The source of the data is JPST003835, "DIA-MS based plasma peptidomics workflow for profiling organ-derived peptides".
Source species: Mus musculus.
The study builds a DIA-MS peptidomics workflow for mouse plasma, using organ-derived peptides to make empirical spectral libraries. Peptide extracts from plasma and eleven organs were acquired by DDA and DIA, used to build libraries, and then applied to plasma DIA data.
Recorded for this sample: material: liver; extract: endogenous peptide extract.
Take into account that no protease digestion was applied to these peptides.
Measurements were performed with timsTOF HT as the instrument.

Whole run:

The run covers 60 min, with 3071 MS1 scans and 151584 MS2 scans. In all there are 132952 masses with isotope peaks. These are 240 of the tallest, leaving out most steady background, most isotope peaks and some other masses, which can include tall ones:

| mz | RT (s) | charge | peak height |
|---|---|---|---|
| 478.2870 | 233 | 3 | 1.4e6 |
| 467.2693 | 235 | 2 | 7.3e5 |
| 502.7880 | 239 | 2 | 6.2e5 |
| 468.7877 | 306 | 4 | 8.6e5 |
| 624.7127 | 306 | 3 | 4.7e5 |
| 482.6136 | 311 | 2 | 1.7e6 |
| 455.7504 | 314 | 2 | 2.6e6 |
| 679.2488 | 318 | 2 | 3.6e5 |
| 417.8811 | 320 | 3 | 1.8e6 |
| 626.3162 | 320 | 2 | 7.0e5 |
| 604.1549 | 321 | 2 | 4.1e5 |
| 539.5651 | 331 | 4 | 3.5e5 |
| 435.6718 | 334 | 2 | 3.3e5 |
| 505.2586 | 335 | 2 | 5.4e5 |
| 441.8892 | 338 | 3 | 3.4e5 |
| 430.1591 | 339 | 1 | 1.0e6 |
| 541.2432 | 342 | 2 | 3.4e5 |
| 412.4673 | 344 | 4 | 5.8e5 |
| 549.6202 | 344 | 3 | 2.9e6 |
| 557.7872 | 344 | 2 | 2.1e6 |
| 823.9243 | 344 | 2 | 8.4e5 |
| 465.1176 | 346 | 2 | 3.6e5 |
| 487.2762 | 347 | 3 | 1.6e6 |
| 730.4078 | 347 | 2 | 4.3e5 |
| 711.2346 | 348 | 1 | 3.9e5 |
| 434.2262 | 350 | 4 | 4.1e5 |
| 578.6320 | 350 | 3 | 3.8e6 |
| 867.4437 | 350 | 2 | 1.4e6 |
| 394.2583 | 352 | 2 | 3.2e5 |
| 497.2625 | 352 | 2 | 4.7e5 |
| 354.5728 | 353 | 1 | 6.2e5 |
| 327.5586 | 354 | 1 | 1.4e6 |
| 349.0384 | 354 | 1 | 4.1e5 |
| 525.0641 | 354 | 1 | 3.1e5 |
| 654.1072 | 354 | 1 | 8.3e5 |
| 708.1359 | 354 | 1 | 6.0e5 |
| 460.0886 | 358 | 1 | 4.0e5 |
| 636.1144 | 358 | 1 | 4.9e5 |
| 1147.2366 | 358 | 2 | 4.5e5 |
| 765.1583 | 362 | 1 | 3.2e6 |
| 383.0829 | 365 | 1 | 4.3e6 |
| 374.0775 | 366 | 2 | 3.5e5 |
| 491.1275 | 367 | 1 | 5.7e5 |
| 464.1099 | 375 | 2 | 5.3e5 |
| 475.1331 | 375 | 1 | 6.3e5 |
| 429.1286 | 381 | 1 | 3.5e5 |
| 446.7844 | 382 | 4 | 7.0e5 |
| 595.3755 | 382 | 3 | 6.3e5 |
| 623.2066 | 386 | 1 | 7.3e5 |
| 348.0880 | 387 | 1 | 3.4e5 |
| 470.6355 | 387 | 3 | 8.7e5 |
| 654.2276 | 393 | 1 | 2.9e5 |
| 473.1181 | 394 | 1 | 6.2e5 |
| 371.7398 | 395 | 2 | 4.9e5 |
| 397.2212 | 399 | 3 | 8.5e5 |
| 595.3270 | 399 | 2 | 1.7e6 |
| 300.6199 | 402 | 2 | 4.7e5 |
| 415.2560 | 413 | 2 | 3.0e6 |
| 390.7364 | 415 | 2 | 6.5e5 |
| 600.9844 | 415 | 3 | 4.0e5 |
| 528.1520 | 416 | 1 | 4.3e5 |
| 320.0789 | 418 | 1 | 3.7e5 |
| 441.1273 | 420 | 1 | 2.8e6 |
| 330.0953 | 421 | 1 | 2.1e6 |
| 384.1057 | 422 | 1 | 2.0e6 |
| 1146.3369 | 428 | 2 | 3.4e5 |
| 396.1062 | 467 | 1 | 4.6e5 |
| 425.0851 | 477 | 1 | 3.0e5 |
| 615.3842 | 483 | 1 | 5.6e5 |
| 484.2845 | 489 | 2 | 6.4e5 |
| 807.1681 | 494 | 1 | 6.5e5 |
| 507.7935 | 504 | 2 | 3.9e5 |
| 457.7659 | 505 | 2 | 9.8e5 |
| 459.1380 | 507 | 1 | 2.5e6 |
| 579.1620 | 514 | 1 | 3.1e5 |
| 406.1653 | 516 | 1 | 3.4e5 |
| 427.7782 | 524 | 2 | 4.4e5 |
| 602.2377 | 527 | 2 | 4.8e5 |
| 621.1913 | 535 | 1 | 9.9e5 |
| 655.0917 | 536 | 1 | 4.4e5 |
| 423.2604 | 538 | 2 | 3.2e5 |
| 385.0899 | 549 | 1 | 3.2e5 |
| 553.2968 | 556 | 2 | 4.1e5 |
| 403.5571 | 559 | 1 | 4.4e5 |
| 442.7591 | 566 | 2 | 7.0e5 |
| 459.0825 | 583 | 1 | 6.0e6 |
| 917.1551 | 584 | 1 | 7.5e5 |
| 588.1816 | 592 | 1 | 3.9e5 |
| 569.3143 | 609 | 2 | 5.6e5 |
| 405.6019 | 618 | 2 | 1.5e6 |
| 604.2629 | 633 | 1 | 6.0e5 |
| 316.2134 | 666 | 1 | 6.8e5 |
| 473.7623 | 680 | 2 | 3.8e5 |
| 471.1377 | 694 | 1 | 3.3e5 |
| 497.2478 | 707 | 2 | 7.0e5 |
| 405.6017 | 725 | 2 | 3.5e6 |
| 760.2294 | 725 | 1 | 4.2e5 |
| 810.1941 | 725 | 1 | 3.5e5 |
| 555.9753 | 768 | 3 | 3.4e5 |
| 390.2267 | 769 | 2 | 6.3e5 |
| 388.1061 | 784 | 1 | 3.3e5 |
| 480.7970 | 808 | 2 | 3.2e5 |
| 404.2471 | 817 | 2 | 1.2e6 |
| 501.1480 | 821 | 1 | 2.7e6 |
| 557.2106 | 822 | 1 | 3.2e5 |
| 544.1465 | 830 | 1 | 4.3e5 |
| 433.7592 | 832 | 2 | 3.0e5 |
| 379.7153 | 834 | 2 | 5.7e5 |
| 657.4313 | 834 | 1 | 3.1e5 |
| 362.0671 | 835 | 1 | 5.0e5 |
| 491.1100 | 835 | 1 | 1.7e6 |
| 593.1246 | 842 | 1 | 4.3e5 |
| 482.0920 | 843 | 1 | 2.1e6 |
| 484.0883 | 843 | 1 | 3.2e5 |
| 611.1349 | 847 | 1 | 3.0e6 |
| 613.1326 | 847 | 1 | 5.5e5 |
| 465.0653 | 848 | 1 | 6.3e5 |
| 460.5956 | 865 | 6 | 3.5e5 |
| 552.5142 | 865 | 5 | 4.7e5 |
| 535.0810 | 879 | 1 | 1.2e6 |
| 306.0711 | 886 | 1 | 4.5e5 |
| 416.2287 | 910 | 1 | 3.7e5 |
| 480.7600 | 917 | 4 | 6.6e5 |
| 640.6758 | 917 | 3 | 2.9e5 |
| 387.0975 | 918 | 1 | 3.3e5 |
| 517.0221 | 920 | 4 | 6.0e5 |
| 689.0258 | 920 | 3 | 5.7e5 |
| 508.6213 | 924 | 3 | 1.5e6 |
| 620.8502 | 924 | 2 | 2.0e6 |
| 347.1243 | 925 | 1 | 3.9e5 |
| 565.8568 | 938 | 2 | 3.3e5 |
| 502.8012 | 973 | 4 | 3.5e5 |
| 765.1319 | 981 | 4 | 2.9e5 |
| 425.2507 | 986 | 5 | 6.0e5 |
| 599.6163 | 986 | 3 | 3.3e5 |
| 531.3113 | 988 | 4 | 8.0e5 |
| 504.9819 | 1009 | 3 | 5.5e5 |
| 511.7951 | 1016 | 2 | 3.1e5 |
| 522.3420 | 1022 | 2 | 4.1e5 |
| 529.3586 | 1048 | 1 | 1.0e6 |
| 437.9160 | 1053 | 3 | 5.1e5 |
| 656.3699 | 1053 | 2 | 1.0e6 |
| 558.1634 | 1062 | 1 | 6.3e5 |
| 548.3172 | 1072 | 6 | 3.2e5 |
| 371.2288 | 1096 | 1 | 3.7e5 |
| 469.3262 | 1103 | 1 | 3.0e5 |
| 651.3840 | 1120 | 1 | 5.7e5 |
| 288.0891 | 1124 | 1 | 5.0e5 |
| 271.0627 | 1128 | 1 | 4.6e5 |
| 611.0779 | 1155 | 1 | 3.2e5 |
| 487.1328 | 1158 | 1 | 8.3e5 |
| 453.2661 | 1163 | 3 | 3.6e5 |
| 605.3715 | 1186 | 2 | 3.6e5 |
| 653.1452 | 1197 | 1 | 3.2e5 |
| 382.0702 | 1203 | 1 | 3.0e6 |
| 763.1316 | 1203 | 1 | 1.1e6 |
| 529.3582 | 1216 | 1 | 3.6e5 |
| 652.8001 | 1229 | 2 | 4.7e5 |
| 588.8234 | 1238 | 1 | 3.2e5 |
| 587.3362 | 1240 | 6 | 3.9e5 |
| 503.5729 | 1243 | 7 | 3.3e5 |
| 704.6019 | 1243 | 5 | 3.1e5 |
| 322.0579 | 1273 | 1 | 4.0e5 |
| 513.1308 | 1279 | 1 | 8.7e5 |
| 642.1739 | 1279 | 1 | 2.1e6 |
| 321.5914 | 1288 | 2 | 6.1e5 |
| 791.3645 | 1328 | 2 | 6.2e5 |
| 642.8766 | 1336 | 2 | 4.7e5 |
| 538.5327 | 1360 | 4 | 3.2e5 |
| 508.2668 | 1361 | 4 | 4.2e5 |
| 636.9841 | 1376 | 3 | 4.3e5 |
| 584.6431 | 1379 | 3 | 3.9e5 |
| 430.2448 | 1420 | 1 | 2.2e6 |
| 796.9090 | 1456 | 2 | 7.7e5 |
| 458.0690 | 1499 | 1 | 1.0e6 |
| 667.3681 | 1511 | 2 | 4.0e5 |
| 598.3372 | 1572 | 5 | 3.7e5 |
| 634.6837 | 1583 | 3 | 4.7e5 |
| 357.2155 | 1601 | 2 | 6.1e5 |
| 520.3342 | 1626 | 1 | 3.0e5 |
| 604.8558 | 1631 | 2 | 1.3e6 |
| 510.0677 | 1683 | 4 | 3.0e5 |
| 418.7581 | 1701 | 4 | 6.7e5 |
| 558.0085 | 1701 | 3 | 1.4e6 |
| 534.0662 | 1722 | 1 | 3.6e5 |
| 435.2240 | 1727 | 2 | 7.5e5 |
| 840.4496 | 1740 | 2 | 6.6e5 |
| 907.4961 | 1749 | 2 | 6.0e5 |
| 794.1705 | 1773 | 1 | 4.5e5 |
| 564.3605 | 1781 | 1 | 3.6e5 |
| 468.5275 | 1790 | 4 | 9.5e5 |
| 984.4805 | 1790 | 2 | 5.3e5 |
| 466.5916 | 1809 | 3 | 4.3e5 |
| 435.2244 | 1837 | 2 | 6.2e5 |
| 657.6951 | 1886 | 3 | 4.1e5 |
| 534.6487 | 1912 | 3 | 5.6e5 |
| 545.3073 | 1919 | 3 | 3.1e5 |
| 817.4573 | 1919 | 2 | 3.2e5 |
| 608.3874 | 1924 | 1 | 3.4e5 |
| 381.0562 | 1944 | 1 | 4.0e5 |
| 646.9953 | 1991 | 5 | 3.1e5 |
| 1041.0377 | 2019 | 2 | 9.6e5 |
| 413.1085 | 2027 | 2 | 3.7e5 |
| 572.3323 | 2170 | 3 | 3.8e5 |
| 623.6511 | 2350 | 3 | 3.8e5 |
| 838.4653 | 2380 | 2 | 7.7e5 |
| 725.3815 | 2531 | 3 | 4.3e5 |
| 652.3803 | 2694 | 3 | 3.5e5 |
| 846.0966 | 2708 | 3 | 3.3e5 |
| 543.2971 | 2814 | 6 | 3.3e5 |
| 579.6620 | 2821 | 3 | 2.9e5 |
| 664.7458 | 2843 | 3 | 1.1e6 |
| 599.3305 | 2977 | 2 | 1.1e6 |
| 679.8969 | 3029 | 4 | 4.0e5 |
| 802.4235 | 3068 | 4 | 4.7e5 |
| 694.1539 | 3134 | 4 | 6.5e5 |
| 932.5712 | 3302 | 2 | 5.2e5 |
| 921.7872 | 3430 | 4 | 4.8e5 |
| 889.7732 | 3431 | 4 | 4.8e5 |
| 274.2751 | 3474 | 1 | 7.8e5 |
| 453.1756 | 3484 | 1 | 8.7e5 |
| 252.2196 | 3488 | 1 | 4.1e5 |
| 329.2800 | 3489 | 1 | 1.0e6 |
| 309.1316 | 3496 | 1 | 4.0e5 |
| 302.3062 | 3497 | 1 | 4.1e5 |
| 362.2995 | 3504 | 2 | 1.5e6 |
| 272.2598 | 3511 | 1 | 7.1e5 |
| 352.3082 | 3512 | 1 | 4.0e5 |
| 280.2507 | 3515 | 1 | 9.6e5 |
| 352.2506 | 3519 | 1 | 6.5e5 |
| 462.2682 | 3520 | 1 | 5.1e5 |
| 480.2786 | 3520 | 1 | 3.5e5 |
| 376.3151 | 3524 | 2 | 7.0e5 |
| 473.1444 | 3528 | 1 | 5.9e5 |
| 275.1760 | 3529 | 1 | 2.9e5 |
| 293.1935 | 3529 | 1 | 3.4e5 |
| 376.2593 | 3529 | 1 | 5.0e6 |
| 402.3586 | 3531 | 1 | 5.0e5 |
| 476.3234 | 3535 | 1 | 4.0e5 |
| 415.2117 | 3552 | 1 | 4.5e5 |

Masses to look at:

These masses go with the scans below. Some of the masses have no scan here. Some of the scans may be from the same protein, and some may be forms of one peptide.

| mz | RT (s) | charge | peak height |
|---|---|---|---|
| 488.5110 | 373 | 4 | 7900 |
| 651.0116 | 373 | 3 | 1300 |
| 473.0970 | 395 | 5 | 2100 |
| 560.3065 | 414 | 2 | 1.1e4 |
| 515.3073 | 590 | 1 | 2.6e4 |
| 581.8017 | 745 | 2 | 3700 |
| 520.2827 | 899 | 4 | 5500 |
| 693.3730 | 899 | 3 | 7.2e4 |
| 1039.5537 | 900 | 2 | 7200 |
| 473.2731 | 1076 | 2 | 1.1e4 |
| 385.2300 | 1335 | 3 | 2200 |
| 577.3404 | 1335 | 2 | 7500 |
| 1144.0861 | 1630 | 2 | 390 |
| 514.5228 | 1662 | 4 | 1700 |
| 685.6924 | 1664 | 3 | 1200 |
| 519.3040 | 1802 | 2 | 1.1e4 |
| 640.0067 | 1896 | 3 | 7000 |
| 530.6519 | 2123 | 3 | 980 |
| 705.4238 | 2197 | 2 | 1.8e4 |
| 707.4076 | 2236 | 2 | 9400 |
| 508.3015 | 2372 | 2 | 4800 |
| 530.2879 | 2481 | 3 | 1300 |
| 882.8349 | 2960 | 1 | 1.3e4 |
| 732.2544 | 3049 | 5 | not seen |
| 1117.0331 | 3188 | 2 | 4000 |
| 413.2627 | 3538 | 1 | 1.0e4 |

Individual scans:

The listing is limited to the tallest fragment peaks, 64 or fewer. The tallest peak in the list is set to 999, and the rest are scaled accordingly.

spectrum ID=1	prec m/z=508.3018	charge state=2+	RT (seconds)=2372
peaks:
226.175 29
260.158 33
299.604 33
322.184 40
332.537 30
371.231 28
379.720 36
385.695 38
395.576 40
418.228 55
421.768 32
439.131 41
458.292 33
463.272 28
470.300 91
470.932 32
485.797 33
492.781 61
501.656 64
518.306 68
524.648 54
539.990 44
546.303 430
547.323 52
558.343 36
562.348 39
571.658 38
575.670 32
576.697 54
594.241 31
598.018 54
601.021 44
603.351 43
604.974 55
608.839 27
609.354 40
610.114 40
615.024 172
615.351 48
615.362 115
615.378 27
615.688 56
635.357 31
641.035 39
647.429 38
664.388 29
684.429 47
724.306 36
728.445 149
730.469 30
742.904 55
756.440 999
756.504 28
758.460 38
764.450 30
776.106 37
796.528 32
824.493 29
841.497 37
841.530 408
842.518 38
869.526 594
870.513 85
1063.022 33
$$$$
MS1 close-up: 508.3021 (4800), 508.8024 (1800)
Proposed sequence: ERLFPLIQ
How sure: 75%
From: Polyadenylate-binding protein 1 (Pabpc1, P29341), if the peptide is right
Fragment ions:
* 756.440 = b6
* 869.526 = b7
* 546.303 = b4
* 841.530 = a7
* 728.445 = a6
* 470.300 = y4
* 518.306 = a4
* 322.184 = b5++
* 260.158 = y2

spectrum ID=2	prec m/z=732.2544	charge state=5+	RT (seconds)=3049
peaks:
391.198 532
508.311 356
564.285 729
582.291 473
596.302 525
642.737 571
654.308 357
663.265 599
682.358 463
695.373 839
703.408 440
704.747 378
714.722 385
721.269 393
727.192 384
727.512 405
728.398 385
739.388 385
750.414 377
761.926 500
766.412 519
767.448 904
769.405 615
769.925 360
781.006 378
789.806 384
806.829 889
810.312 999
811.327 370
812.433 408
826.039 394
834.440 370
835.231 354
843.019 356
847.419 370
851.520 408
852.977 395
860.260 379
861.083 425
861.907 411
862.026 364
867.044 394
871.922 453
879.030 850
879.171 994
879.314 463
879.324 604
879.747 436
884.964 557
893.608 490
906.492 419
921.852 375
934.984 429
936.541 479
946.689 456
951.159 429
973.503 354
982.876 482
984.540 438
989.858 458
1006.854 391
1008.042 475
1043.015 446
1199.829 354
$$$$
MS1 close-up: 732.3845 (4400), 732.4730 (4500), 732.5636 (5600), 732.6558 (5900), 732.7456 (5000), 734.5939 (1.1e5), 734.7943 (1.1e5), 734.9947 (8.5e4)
Proposed sequence: unknown

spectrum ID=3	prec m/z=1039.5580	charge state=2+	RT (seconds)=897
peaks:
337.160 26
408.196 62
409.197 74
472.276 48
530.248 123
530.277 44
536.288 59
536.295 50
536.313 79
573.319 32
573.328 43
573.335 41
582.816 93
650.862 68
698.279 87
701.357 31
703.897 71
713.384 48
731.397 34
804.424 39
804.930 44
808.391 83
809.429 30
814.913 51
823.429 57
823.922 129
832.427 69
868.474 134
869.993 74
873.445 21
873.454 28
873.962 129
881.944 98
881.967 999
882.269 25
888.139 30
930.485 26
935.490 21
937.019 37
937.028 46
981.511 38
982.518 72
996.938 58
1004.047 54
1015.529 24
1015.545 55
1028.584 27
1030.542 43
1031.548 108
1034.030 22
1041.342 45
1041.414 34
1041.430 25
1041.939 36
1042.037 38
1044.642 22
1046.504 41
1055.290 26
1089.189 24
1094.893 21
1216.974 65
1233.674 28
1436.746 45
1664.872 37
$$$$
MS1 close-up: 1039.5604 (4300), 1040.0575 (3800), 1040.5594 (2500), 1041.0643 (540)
Proposed sequence: AHQAKEAAQKAVNSATGVPTV
How sure: 99%
From: Polyadenylate-binding protein 1 (Pabpc1, P29341)
Fragment ions:
* 881.967 = b18++
* 823.922 = b17-NH3++
* 832.427 = b17++
* 408.196 = b4
* 823.429 = b17-H2O++
* 1015.545 = y11
* 1004.047 = y20++
* 536.295 = b5
* 713.384 = y8-H2O
* 472.276 = y5
* 573.328 = y6
* 1030.542 = precursor-H2O++
* 731.397 = y8
* 873.454 = b18-NH3++
* 1233.674 = b12
* 337.160 = b3
* 930.485 = b19++
* 935.490 = y19++

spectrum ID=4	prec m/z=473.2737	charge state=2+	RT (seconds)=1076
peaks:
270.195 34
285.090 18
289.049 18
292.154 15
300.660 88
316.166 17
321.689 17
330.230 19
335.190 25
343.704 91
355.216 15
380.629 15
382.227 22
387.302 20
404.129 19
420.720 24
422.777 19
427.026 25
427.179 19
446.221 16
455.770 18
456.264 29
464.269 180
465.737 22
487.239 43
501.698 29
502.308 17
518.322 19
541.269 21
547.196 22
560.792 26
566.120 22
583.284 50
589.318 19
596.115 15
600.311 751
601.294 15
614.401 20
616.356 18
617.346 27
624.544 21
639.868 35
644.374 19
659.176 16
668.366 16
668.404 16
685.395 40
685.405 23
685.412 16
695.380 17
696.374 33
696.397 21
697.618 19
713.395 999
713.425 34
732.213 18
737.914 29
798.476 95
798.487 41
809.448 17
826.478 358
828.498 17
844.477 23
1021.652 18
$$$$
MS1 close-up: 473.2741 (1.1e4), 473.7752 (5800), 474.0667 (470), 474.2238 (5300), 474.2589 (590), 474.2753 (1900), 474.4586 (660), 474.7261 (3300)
Proposed sequence: LRSQDLLT
How sure: 99%
From: Cytochrome P450 2F2 (Cyp2f2, P33267)
Fragment ions:
* 713.395 = b6
* 600.311 = b5
* 826.478 = b7
* 464.269 = precursor-H2O++
* 300.660 = b5++
* 583.284 = b5-NH3
* 798.487 = a7
* 270.195 = b2
* 696.374 = b6-NH3
* 685.405 = a6
* 589.318 = y5
* 809.448 = b7-NH3
* 695.380 = b6-H2O

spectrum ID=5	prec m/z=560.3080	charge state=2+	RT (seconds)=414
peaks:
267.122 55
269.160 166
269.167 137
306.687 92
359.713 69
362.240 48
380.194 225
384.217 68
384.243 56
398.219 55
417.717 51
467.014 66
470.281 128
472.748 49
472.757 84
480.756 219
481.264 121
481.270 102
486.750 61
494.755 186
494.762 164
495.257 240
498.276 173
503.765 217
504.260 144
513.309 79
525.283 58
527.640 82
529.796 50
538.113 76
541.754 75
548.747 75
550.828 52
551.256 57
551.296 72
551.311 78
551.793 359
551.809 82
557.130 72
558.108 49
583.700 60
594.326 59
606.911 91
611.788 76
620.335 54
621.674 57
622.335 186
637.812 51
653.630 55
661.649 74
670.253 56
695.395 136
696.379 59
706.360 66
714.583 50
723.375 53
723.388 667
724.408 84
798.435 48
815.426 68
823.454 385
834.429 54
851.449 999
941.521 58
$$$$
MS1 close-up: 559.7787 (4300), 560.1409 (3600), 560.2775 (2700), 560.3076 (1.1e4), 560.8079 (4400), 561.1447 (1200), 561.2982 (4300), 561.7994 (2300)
Proposed sequence: AGVRNPQQHL
How sure: 99%
From: Polyadenylate-binding protein 1 (Pabpc1, P29341)
Fragment ions:
* 851.449 = b8
* 723.388 = b7
* 823.454 = a8
* 551.793 = precursor-NH3++
* 380.194 = y3-NH3
* 622.335 = y5
* 494.755 = b9++
* 498.276 = b5
* 269.160 = y2
* 695.395 = a7
* 470.281 = a5
* 551.296 = precursor-H2O++
* 706.360 = b7-NH3
* 525.283 = y4
* 834.429 = b8-NH3
* 417.717 = b8-NH3++

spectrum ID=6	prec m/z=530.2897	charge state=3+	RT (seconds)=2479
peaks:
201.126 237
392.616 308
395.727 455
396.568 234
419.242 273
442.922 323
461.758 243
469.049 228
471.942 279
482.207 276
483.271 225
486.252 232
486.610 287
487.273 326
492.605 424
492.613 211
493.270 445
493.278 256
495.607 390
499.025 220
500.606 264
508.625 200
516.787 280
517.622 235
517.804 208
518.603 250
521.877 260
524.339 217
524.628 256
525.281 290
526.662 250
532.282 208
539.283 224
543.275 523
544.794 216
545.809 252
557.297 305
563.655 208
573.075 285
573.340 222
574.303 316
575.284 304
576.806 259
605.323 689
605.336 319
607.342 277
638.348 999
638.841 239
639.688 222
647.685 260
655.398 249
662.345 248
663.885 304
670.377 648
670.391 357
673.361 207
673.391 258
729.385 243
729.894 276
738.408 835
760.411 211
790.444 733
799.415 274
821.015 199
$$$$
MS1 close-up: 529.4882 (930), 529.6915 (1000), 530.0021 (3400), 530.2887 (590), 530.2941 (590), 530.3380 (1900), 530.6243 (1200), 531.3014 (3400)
Proposed sequence: (ac)-ASLKDLEGKWRLM
How sure: 99%
From: Fatty acid-binding protein 5 (Fabp5, Q05816)
Fragment ions:
* 638.348 = y10++
* 738.408 = y12++
* 790.444 = y6
* 605.323 = y4
* 670.377 = b6
* 395.727 = y6++
* 492.605 = y12+++
* 574.303 = y9++
* 557.297 = b5
* 516.787 = y8++
* 729.894 = y12-NH3++
* 799.415 = b7
* 419.242 = y3
* 576.806 = b10-H2O++
* 539.283 = b5-H2O

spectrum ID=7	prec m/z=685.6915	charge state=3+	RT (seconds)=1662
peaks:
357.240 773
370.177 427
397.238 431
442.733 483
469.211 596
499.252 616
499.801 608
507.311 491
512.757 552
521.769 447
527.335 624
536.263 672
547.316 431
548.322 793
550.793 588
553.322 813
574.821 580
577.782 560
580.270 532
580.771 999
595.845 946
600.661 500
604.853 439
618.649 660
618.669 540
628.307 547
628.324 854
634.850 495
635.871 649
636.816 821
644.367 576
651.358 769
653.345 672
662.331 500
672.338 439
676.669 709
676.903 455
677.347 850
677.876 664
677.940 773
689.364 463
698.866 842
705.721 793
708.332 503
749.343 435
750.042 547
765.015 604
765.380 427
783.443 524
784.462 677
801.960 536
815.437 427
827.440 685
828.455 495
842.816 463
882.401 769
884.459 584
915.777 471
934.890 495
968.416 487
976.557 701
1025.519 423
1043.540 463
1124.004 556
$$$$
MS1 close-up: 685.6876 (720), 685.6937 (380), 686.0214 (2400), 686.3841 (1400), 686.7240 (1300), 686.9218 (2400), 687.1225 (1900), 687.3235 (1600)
Proposed sequence: TTHNLLFGGTETVGTTLRH
How sure: 90%
From: Cytochrome P450 2F2 (Cyp2f2, P33267)
Fragment ions:
* 677.347 = b13-H2O++
* 636.816 = b12++
* 827.440 = b7
* 884.459 = b8
* 512.757 = b10-H2O++
* 783.443 = y7
* 442.733 = b8++
* 521.769 = b10++
* 765.380 = b15++

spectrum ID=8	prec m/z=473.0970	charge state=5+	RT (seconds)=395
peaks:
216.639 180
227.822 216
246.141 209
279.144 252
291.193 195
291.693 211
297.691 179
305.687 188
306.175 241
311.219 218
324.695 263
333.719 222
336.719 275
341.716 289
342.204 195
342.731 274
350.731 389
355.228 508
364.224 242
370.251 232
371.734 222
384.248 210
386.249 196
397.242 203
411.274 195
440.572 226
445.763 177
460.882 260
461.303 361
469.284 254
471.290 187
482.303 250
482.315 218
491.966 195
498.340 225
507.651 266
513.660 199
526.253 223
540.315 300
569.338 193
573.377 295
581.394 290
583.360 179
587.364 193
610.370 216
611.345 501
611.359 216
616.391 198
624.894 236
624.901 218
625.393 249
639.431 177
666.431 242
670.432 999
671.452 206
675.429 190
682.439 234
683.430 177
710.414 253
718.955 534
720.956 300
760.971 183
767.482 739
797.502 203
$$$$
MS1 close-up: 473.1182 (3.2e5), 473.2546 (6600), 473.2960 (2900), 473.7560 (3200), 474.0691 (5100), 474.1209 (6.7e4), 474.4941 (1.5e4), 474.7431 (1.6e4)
Proposed sequence: QTKKAAVPTPAKKAAVTPGKKAVA
How sure: 90%
From: Nucleolin (Ncl, P09405)
Fragment ions:
* 670.432 = y7
* 718.955 = y15++
* 355.228 = b7-H2O++
* 611.345 = b6-NH3
* 540.315 = b5-NH3
* 573.377 = y6
* 469.284 = b4-NH3
* 710.414 = b7-NH3
* 364.224 = b7++
* 306.175 = b6-NH3++
* 482.315 = internal PGKKA
* 610.370 = b6-H2O
* 611.359 = b12++
* 386.249 = y8++
* 411.274 = internal PGKK
* 675.429 = b13++
* 305.687 = b6-H2O++
* 471.290 = y10++
* 760.971 = y16-NH3++

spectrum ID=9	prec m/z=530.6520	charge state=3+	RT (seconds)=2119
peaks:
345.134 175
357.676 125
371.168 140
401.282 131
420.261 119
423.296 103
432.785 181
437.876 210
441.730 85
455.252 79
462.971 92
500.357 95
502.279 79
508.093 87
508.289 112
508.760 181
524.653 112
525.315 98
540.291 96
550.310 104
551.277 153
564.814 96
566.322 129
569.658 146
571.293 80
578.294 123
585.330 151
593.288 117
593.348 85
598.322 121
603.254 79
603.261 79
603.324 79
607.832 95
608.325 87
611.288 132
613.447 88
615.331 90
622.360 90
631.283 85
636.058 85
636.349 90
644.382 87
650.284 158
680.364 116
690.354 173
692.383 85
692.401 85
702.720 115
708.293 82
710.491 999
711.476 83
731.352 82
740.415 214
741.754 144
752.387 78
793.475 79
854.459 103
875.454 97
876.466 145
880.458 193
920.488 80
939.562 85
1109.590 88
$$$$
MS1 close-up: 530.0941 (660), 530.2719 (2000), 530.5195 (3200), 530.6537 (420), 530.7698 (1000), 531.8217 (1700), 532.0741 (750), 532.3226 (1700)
Proposed sequence: RLYSTSATPLVLLR
How sure: 90%
From: Ubiquinone biosynthesis monooxygenase COQ6, mitochondrial (Coq6, Q8R1S0)
Fragment ions:
* 710.491 = y6
* 880.458 = b8
* 432.785 = y8-H2O++
* 690.354 = b6-H2O
* 401.282 = y3
* 524.653 = precursor-H2O+++
* 423.296 = internal PLVL
* 500.357 = y4
* 613.447 = y5
* 502.279 = b4-H2O
* 603.324 = b5-H2O

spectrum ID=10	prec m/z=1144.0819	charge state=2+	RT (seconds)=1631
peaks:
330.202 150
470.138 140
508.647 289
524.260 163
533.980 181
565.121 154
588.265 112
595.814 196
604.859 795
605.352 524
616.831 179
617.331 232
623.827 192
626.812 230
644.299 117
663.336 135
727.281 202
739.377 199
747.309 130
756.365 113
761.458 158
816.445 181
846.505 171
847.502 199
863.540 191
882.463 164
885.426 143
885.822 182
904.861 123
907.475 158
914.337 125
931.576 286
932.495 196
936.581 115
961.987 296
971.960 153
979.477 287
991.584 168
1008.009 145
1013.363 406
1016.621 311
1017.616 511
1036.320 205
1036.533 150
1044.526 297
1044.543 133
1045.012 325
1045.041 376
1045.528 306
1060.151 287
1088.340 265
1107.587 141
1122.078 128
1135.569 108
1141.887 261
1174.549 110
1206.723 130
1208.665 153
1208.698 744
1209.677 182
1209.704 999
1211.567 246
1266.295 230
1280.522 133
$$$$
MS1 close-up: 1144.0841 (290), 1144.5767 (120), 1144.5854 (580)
Proposed sequence: AQPQVTMQQPAVHVQGQEPLT
How sure: 60%
From: Polyadenylate-binding protein 1 (Pabpc1, P29341), if the peptide is right
Fragment ions:
* 1044.526 = y19++
* 979.477 = b18++
* 330.202 = y3
* 1107.587 = y10
* 756.365 = b7
* 1135.569 = precursor-NH3++

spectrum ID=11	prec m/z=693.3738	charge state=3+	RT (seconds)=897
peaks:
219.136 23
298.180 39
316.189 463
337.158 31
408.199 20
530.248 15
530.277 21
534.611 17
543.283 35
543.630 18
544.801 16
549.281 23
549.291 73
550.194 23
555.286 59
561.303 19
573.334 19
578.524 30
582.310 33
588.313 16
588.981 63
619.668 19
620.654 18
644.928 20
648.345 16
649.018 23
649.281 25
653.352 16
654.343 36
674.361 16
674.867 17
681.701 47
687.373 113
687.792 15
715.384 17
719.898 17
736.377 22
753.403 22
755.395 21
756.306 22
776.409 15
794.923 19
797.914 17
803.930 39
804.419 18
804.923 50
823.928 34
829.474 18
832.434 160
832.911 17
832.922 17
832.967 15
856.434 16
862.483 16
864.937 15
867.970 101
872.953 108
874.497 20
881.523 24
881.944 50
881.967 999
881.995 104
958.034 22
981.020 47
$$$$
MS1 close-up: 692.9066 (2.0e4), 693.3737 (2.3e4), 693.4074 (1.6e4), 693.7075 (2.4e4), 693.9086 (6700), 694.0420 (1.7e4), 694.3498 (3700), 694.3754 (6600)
Same neutral mass as scan 3, in a different charge state and at about the same time. Shared peaks include that scan's b3, b4, b17++, b18++ and y6.
Proposed sequence: AHQAKEAAQKAVNSATGVPTV
How sure: 99%
From: Polyadenylate-binding protein 1 (Pabpc1, P29341)
Fragment ions:
* 881.967 = b18++
* 316.189 = y3
* 832.434 = b17++
* 687.373 = precursor-H2O+++
* 872.953 = b18-H2O++
* 981.020 = b20++
* 298.180 = y3-H2O
* 803.930 = b16++
* 823.928 = b17-NH3++
* 337.158 = b3
* 219.136 = y2
* 736.377 = b7
* 753.403 = b15++
* 408.199 = b4
* 573.334 = y6
* 794.923 = b16-H2O++
* 674.867 = b13++ iso1
* 862.483 = y18-H2O++
* 674.361 = b13++

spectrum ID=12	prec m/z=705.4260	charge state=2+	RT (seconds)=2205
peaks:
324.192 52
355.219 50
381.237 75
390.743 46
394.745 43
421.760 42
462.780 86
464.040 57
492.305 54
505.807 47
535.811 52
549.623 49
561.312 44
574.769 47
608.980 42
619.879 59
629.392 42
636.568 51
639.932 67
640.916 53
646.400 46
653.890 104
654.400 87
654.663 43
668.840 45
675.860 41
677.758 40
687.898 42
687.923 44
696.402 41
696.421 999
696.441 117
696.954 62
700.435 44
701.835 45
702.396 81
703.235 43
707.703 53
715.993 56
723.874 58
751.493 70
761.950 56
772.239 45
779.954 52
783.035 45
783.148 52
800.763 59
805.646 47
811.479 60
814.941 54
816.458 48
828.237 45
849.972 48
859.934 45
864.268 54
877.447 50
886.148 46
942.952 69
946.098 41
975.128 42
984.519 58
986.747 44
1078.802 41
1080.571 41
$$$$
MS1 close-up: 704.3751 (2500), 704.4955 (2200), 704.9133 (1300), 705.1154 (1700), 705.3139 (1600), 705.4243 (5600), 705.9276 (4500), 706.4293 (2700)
Proposed sequence: no peptide assigned

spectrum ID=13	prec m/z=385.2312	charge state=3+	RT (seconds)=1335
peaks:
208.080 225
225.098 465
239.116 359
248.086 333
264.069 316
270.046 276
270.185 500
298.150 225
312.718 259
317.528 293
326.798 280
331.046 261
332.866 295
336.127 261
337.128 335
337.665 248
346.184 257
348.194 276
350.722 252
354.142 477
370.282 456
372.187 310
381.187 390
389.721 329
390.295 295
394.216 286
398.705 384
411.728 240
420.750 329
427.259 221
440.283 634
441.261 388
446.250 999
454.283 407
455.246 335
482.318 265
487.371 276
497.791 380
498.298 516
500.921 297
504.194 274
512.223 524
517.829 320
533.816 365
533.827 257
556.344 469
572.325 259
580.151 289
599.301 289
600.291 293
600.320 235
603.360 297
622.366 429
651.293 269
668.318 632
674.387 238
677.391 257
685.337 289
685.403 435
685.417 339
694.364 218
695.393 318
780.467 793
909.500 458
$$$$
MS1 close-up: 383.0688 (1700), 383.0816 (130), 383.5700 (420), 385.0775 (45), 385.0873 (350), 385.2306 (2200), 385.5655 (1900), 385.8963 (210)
Proposed sequence: SHEWKKLIL
How sure: 99%
From: Ribonuclease T2-B (Rnaset2b, C0HKG6)
Fragment ions:
* 446.250 = b7-H2O++
* 668.318 = b5
* 354.142 = b3
* 225.098 = b2
* 909.500 = b7
* 370.282 = internal KKL
* 398.705 = b6++
* 455.246 = b7++
* 651.293 = b5-NH3
* 336.127 = b3-H2O
* 572.325 = internal EWKK
* 533.827 = y8++

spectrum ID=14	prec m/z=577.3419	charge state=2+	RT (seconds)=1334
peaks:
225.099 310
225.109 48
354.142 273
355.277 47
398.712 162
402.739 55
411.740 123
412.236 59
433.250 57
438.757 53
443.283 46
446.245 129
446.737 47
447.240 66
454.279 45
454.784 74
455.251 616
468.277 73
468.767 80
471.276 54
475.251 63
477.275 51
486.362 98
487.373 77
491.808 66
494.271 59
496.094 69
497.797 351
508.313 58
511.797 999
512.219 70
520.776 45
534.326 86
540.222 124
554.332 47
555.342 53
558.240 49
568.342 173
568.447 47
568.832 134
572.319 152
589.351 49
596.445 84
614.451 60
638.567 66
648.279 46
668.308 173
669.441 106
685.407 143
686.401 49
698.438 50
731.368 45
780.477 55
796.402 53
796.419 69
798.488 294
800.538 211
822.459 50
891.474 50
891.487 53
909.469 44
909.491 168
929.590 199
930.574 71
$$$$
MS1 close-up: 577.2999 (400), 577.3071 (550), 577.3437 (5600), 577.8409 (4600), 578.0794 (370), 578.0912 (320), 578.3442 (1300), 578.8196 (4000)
The same neutral mass as scan 13, at another charge and at about the same time. Recurring here: that scan's b2, b3, b5, b6++, b7 and b7++.
Proposed sequence: SHEWKKLIL
How sure: 99%
From: Ribonuclease T2-B (Rnaset2b, C0HKG6)
Fragment ions:
* 511.797 = b8++
* 455.251 = b7++
* 225.099 = b2
* 354.142 = b3
* 800.538 = y6
* 929.590 = y7
* 668.308 = b5
* 568.342 = precursor-H2O++
* 909.491 = b7
* 398.712 = b6++
* 572.319 = internal EWKK
* 568.832 = precursor-NH3++
* 446.245 = b7-H2O++
* 540.222 = b4
* 486.362 = y4
* 614.451 = y5
* 796.402 = b6
* 891.487 = b7-H2O
* 446.737 = b7-NH3++

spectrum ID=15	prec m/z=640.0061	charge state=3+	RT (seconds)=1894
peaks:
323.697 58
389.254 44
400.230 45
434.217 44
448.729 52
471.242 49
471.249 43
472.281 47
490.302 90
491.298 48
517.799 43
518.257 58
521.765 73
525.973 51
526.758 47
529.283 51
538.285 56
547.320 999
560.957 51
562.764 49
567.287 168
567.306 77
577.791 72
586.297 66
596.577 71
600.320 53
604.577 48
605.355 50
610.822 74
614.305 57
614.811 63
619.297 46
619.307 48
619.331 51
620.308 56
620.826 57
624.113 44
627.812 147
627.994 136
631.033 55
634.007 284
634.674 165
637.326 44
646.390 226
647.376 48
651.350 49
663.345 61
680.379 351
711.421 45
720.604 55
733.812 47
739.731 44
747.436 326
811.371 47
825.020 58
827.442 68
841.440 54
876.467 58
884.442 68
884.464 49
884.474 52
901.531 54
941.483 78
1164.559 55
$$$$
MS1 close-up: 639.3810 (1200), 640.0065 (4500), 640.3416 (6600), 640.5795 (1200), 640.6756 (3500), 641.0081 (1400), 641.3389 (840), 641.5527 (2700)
Against scan 7, this peptide measures about 137.06 Da lighter. The peaks in common include that scan's b7, b8 and b10++. Shifted by that mass: that scan's y7 to 646.390 (y6 here).
Proposed sequence: TTHNLLFGGTETVGTTLR
How sure: 99%
From: Cytochrome P450 2F2 (Cyp2f2, P33267)
Fragment ions:
* 547.320 = y5
* 680.379 = b6
* 747.436 = y7
* 634.007 = precursor-H2O+++
* 646.390 = y6
* 567.287 = b5
* 627.812 = b12-H2O++
* 490.302 = y4
* 941.483 = b9
* 610.822 = y12-H2O++
* 521.765 = b10++
* 827.442 = b7
* 586.297 = b11++
* 663.345 = b6-NH3
* 323.697 = y6++
* 876.467 = y8
* 884.464 = b8
* 472.281 = y4-H2O
* 434.217 = b8-NH3++
* 389.254 = y3
* 471.249 = b9++

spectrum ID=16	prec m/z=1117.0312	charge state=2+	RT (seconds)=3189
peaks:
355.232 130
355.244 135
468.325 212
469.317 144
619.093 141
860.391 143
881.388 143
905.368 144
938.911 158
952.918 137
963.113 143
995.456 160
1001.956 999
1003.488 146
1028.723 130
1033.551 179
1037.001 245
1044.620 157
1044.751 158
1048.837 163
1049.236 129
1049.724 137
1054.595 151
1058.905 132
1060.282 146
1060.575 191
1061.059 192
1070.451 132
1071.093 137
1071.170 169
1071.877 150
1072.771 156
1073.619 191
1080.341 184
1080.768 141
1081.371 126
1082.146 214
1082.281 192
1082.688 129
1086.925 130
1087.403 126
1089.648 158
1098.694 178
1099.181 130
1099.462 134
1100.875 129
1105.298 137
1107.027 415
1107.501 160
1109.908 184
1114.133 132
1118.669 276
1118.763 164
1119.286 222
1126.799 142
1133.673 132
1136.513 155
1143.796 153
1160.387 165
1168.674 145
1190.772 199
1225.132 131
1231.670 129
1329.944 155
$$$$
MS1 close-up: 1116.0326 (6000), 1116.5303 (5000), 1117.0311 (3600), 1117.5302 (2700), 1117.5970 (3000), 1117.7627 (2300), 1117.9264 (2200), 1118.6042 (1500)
Proposed sequence: none found

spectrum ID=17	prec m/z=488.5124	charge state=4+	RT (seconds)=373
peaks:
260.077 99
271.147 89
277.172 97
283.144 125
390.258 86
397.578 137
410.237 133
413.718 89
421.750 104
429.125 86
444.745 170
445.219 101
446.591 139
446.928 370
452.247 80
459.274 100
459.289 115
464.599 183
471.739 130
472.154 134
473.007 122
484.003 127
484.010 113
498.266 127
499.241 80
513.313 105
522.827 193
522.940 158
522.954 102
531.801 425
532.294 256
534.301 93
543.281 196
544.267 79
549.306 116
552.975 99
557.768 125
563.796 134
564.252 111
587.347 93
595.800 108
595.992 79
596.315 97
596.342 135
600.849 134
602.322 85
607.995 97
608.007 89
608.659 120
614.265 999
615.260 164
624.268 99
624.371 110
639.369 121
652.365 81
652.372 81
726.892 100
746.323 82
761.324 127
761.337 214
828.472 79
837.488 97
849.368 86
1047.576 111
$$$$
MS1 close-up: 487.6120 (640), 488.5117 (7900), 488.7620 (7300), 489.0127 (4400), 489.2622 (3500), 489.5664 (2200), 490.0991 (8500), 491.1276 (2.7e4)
Proposed sequence: GGRGGGGDFKPQGKKTKFE
How sure: 99%
From: Nucleolin (Ncl, P09405)
Fragment ions:
* 614.265 = b8
* 531.801 = y9++
* 761.337 = b9
* 446.591 = y11+++
* 410.237 = y7-H2O++
* 484.003 = precursor-H2O++++
* 557.768 = b12++
* 522.954 = y14+++
* 445.219 = b10++
* 726.892 = y12++
* 552.975 = b17+++
* 837.488 = y7
* 271.147 = b3
* 652.365 = y5
* 499.241 = b7

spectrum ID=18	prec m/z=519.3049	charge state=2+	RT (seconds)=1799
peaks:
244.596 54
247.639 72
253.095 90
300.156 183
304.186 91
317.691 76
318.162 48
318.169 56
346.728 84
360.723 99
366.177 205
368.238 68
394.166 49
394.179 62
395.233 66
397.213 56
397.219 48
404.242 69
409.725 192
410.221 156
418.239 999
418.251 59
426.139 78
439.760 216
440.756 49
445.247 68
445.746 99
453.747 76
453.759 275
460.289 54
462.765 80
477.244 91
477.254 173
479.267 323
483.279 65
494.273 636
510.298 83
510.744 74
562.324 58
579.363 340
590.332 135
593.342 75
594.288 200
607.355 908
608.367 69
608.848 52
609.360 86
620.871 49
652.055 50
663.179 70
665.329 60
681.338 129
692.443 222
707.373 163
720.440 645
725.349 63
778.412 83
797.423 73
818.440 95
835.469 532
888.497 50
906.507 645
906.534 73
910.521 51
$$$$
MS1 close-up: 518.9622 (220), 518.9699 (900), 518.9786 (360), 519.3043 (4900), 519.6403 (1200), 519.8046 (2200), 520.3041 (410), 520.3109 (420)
Proposed sequence: KIDHILDAL
How sure: 95%
From: Dolichyl-diphosphooligosaccharide--protein glycosyltransferase subunit 1 (Rpn1, Q91YQ5)
Fragment ions:
* 418.239 = b7++
* 607.355 = b5
* 720.440 = b6
* 906.507 = b8
* 494.273 = b4
* 835.469 = b7
* 579.363 = a5
* 453.759 = b8++
* 692.443 = a6
* 366.177 = internal IDH
* 409.725 = b7-NH3++
* 300.156 = y3-H2O
* 590.332 = b5-NH3
* 360.723 = b6++
* 818.440 = b7-NH3
* 304.186 = b5++
* 477.244 = b4-NH3
* 253.095 = internal DH
* 778.412 = y7-H2O
* 510.298 = precursor-H2O++
* 247.639 = b4++
* 445.247 = b8-NH3++
* 318.169 = y3
* 888.497 = b8-H2O

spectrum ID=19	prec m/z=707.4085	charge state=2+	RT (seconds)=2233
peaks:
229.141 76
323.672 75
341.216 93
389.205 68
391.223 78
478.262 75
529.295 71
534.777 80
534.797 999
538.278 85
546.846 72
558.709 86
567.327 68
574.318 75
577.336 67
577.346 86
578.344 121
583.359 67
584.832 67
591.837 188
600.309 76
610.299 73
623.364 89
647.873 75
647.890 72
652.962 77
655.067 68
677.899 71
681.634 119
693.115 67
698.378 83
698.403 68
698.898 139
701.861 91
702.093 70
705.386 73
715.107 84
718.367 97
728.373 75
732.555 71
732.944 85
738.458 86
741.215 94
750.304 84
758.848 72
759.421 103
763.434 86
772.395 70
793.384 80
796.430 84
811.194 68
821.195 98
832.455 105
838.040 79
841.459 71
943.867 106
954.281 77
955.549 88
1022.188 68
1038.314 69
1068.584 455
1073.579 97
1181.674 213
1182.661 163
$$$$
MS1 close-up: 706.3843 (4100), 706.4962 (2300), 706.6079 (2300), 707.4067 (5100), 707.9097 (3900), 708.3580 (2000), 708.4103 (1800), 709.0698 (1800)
Relative to scan 4, the neutral mass is about 468.27 Da heavier. Shifted by that mass, divided by the ion's charge: that scan's b2 to 738.458 (b6 here), b5 to 1068.584 (b9 here), b5++ to 534.797 (b9++ here), b6 to 1181.674 (b10 here).
Proposed sequence: NLLQLRSQDLLT
How sure: 99%
From: Cytochrome P450 2F2 (Cyp2f2, P33267)
Fragment ions:
* 534.797 = b9++
* 1068.584 = b9
* 1181.674 = b10
* 698.898 = precursor-NH3++
* 832.455 = y7
* 1073.579 = y9
* 341.216 = b3
* 738.458 = b6
* 647.873 = b11++
* 698.403 = precursor-H2O++
* 584.832 = y10-H2O++

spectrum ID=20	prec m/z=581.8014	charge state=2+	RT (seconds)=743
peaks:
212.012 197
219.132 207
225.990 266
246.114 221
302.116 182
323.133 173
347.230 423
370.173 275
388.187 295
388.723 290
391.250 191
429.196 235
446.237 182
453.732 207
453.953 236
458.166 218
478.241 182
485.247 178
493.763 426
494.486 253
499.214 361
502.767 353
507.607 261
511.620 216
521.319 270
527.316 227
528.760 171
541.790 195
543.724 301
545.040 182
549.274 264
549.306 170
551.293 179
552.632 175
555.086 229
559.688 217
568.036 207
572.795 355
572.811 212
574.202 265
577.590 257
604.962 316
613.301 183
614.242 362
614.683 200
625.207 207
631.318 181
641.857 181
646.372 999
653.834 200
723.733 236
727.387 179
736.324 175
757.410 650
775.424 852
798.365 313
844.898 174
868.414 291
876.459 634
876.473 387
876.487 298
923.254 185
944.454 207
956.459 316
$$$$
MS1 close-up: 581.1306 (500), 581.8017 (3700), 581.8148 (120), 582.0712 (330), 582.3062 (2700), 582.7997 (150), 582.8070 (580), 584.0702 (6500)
Proposed sequence: ASQTEGELKVT
How sure: 99%
From: BolA-like protein 3 (Bola3, Q8CEI1)
Fragment ions:
* 646.372 = y6
* 775.424 = y7
* 757.410 = y7-H2O
* 493.763 = y9-H2O++
* 347.230 = y3
* 876.473 = y8
* 499.214 = b5-H2O
* 572.795 = precursor-H2O++
* 502.767 = y9++
* 798.365 = b8-H2O
* 388.187 = b4
* 370.173 = b4-H2O
* 429.196 = internal EGEL
* 219.132 = y2
* 944.454 = b9

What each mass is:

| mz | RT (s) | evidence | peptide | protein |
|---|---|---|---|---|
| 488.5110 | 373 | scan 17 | GGRGGGGDFKPQGKKTKFE | Ncl |
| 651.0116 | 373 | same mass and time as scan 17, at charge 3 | GGRGGGGDFKPQGKKTKFE | Ncl |
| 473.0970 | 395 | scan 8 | QTKKAAVPTPAKKAAVTPGKKAVA | Ncl |
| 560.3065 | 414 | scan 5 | AGVRNPQQHL | Pabpc1 |
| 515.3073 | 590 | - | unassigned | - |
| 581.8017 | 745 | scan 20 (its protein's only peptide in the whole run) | ASQTEGELKVT | Bola3 (rests on one peptide) |
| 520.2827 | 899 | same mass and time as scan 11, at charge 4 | AHQAKEAAQKAVNSATGVPTV | Pabpc1 |
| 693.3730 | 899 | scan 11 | AHQAKEAAQKAVNSATGVPTV | Pabpc1 |
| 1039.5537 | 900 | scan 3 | AHQAKEAAQKAVNSATGVPTV | Pabpc1 |
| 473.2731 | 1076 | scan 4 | LRSQDLLT | Cyp2f2 |
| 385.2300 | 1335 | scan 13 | SHEWKKLIL | Rnaset2b |
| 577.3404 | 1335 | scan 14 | SHEWKKLIL | Rnaset2b |
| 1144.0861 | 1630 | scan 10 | AQPQVTMQQPAVHVQGQEPLT (uncertain) | Pabpc1, if the peptide is right |
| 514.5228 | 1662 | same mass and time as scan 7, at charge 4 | TTHNLLFGGTETVGTTLRH | Cyp2f2 |
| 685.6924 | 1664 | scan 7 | TTHNLLFGGTETVGTTLRH | Cyp2f2 |
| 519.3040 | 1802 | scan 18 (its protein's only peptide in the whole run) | KIDHILDAL | Rpn1 (rests on one peptide) |
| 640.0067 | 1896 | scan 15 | TTHNLLFGGTETVGTTLR | Cyp2f2 |
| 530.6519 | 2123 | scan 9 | RLYSTSATPLVLLR | Coq6 |
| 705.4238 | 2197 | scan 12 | unassigned | - |
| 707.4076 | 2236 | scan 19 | NLLQLRSQDLLT | Cyp2f2 |
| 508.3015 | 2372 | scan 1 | ERLFPLIQ (uncertain) | Pabpc1, if the peptide is right |
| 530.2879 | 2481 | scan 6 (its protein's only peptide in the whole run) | (ac)-ASLKDLEGKWRLM | Fabp5 (rests on one peptide) |
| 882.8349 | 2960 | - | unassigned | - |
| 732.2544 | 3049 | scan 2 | unassigned | - |
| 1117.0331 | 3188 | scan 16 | unassigned | - |
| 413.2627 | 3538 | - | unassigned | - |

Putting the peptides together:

- Scans 3, 5 and 11: 2 peptides of Polyadenylate-binding protein 1 (Pabpc1, P29341). These scans cover residues 515-524 and 616-636 of its 636 residues. Scans 1 and 10 may belong here too.
- Scans 4, 7, 15 and 19: 4 peptides of Cytochrome P450 2F2 (Cyp2f2, P33267). These scans cover residues 42-53 and 291-309 of its 491 residues.
- Scans 8 and 17: 2 peptides of Nucleolin (Ncl, P09405). These scans cover residues 68-91 and 689-707 of its 707 residues.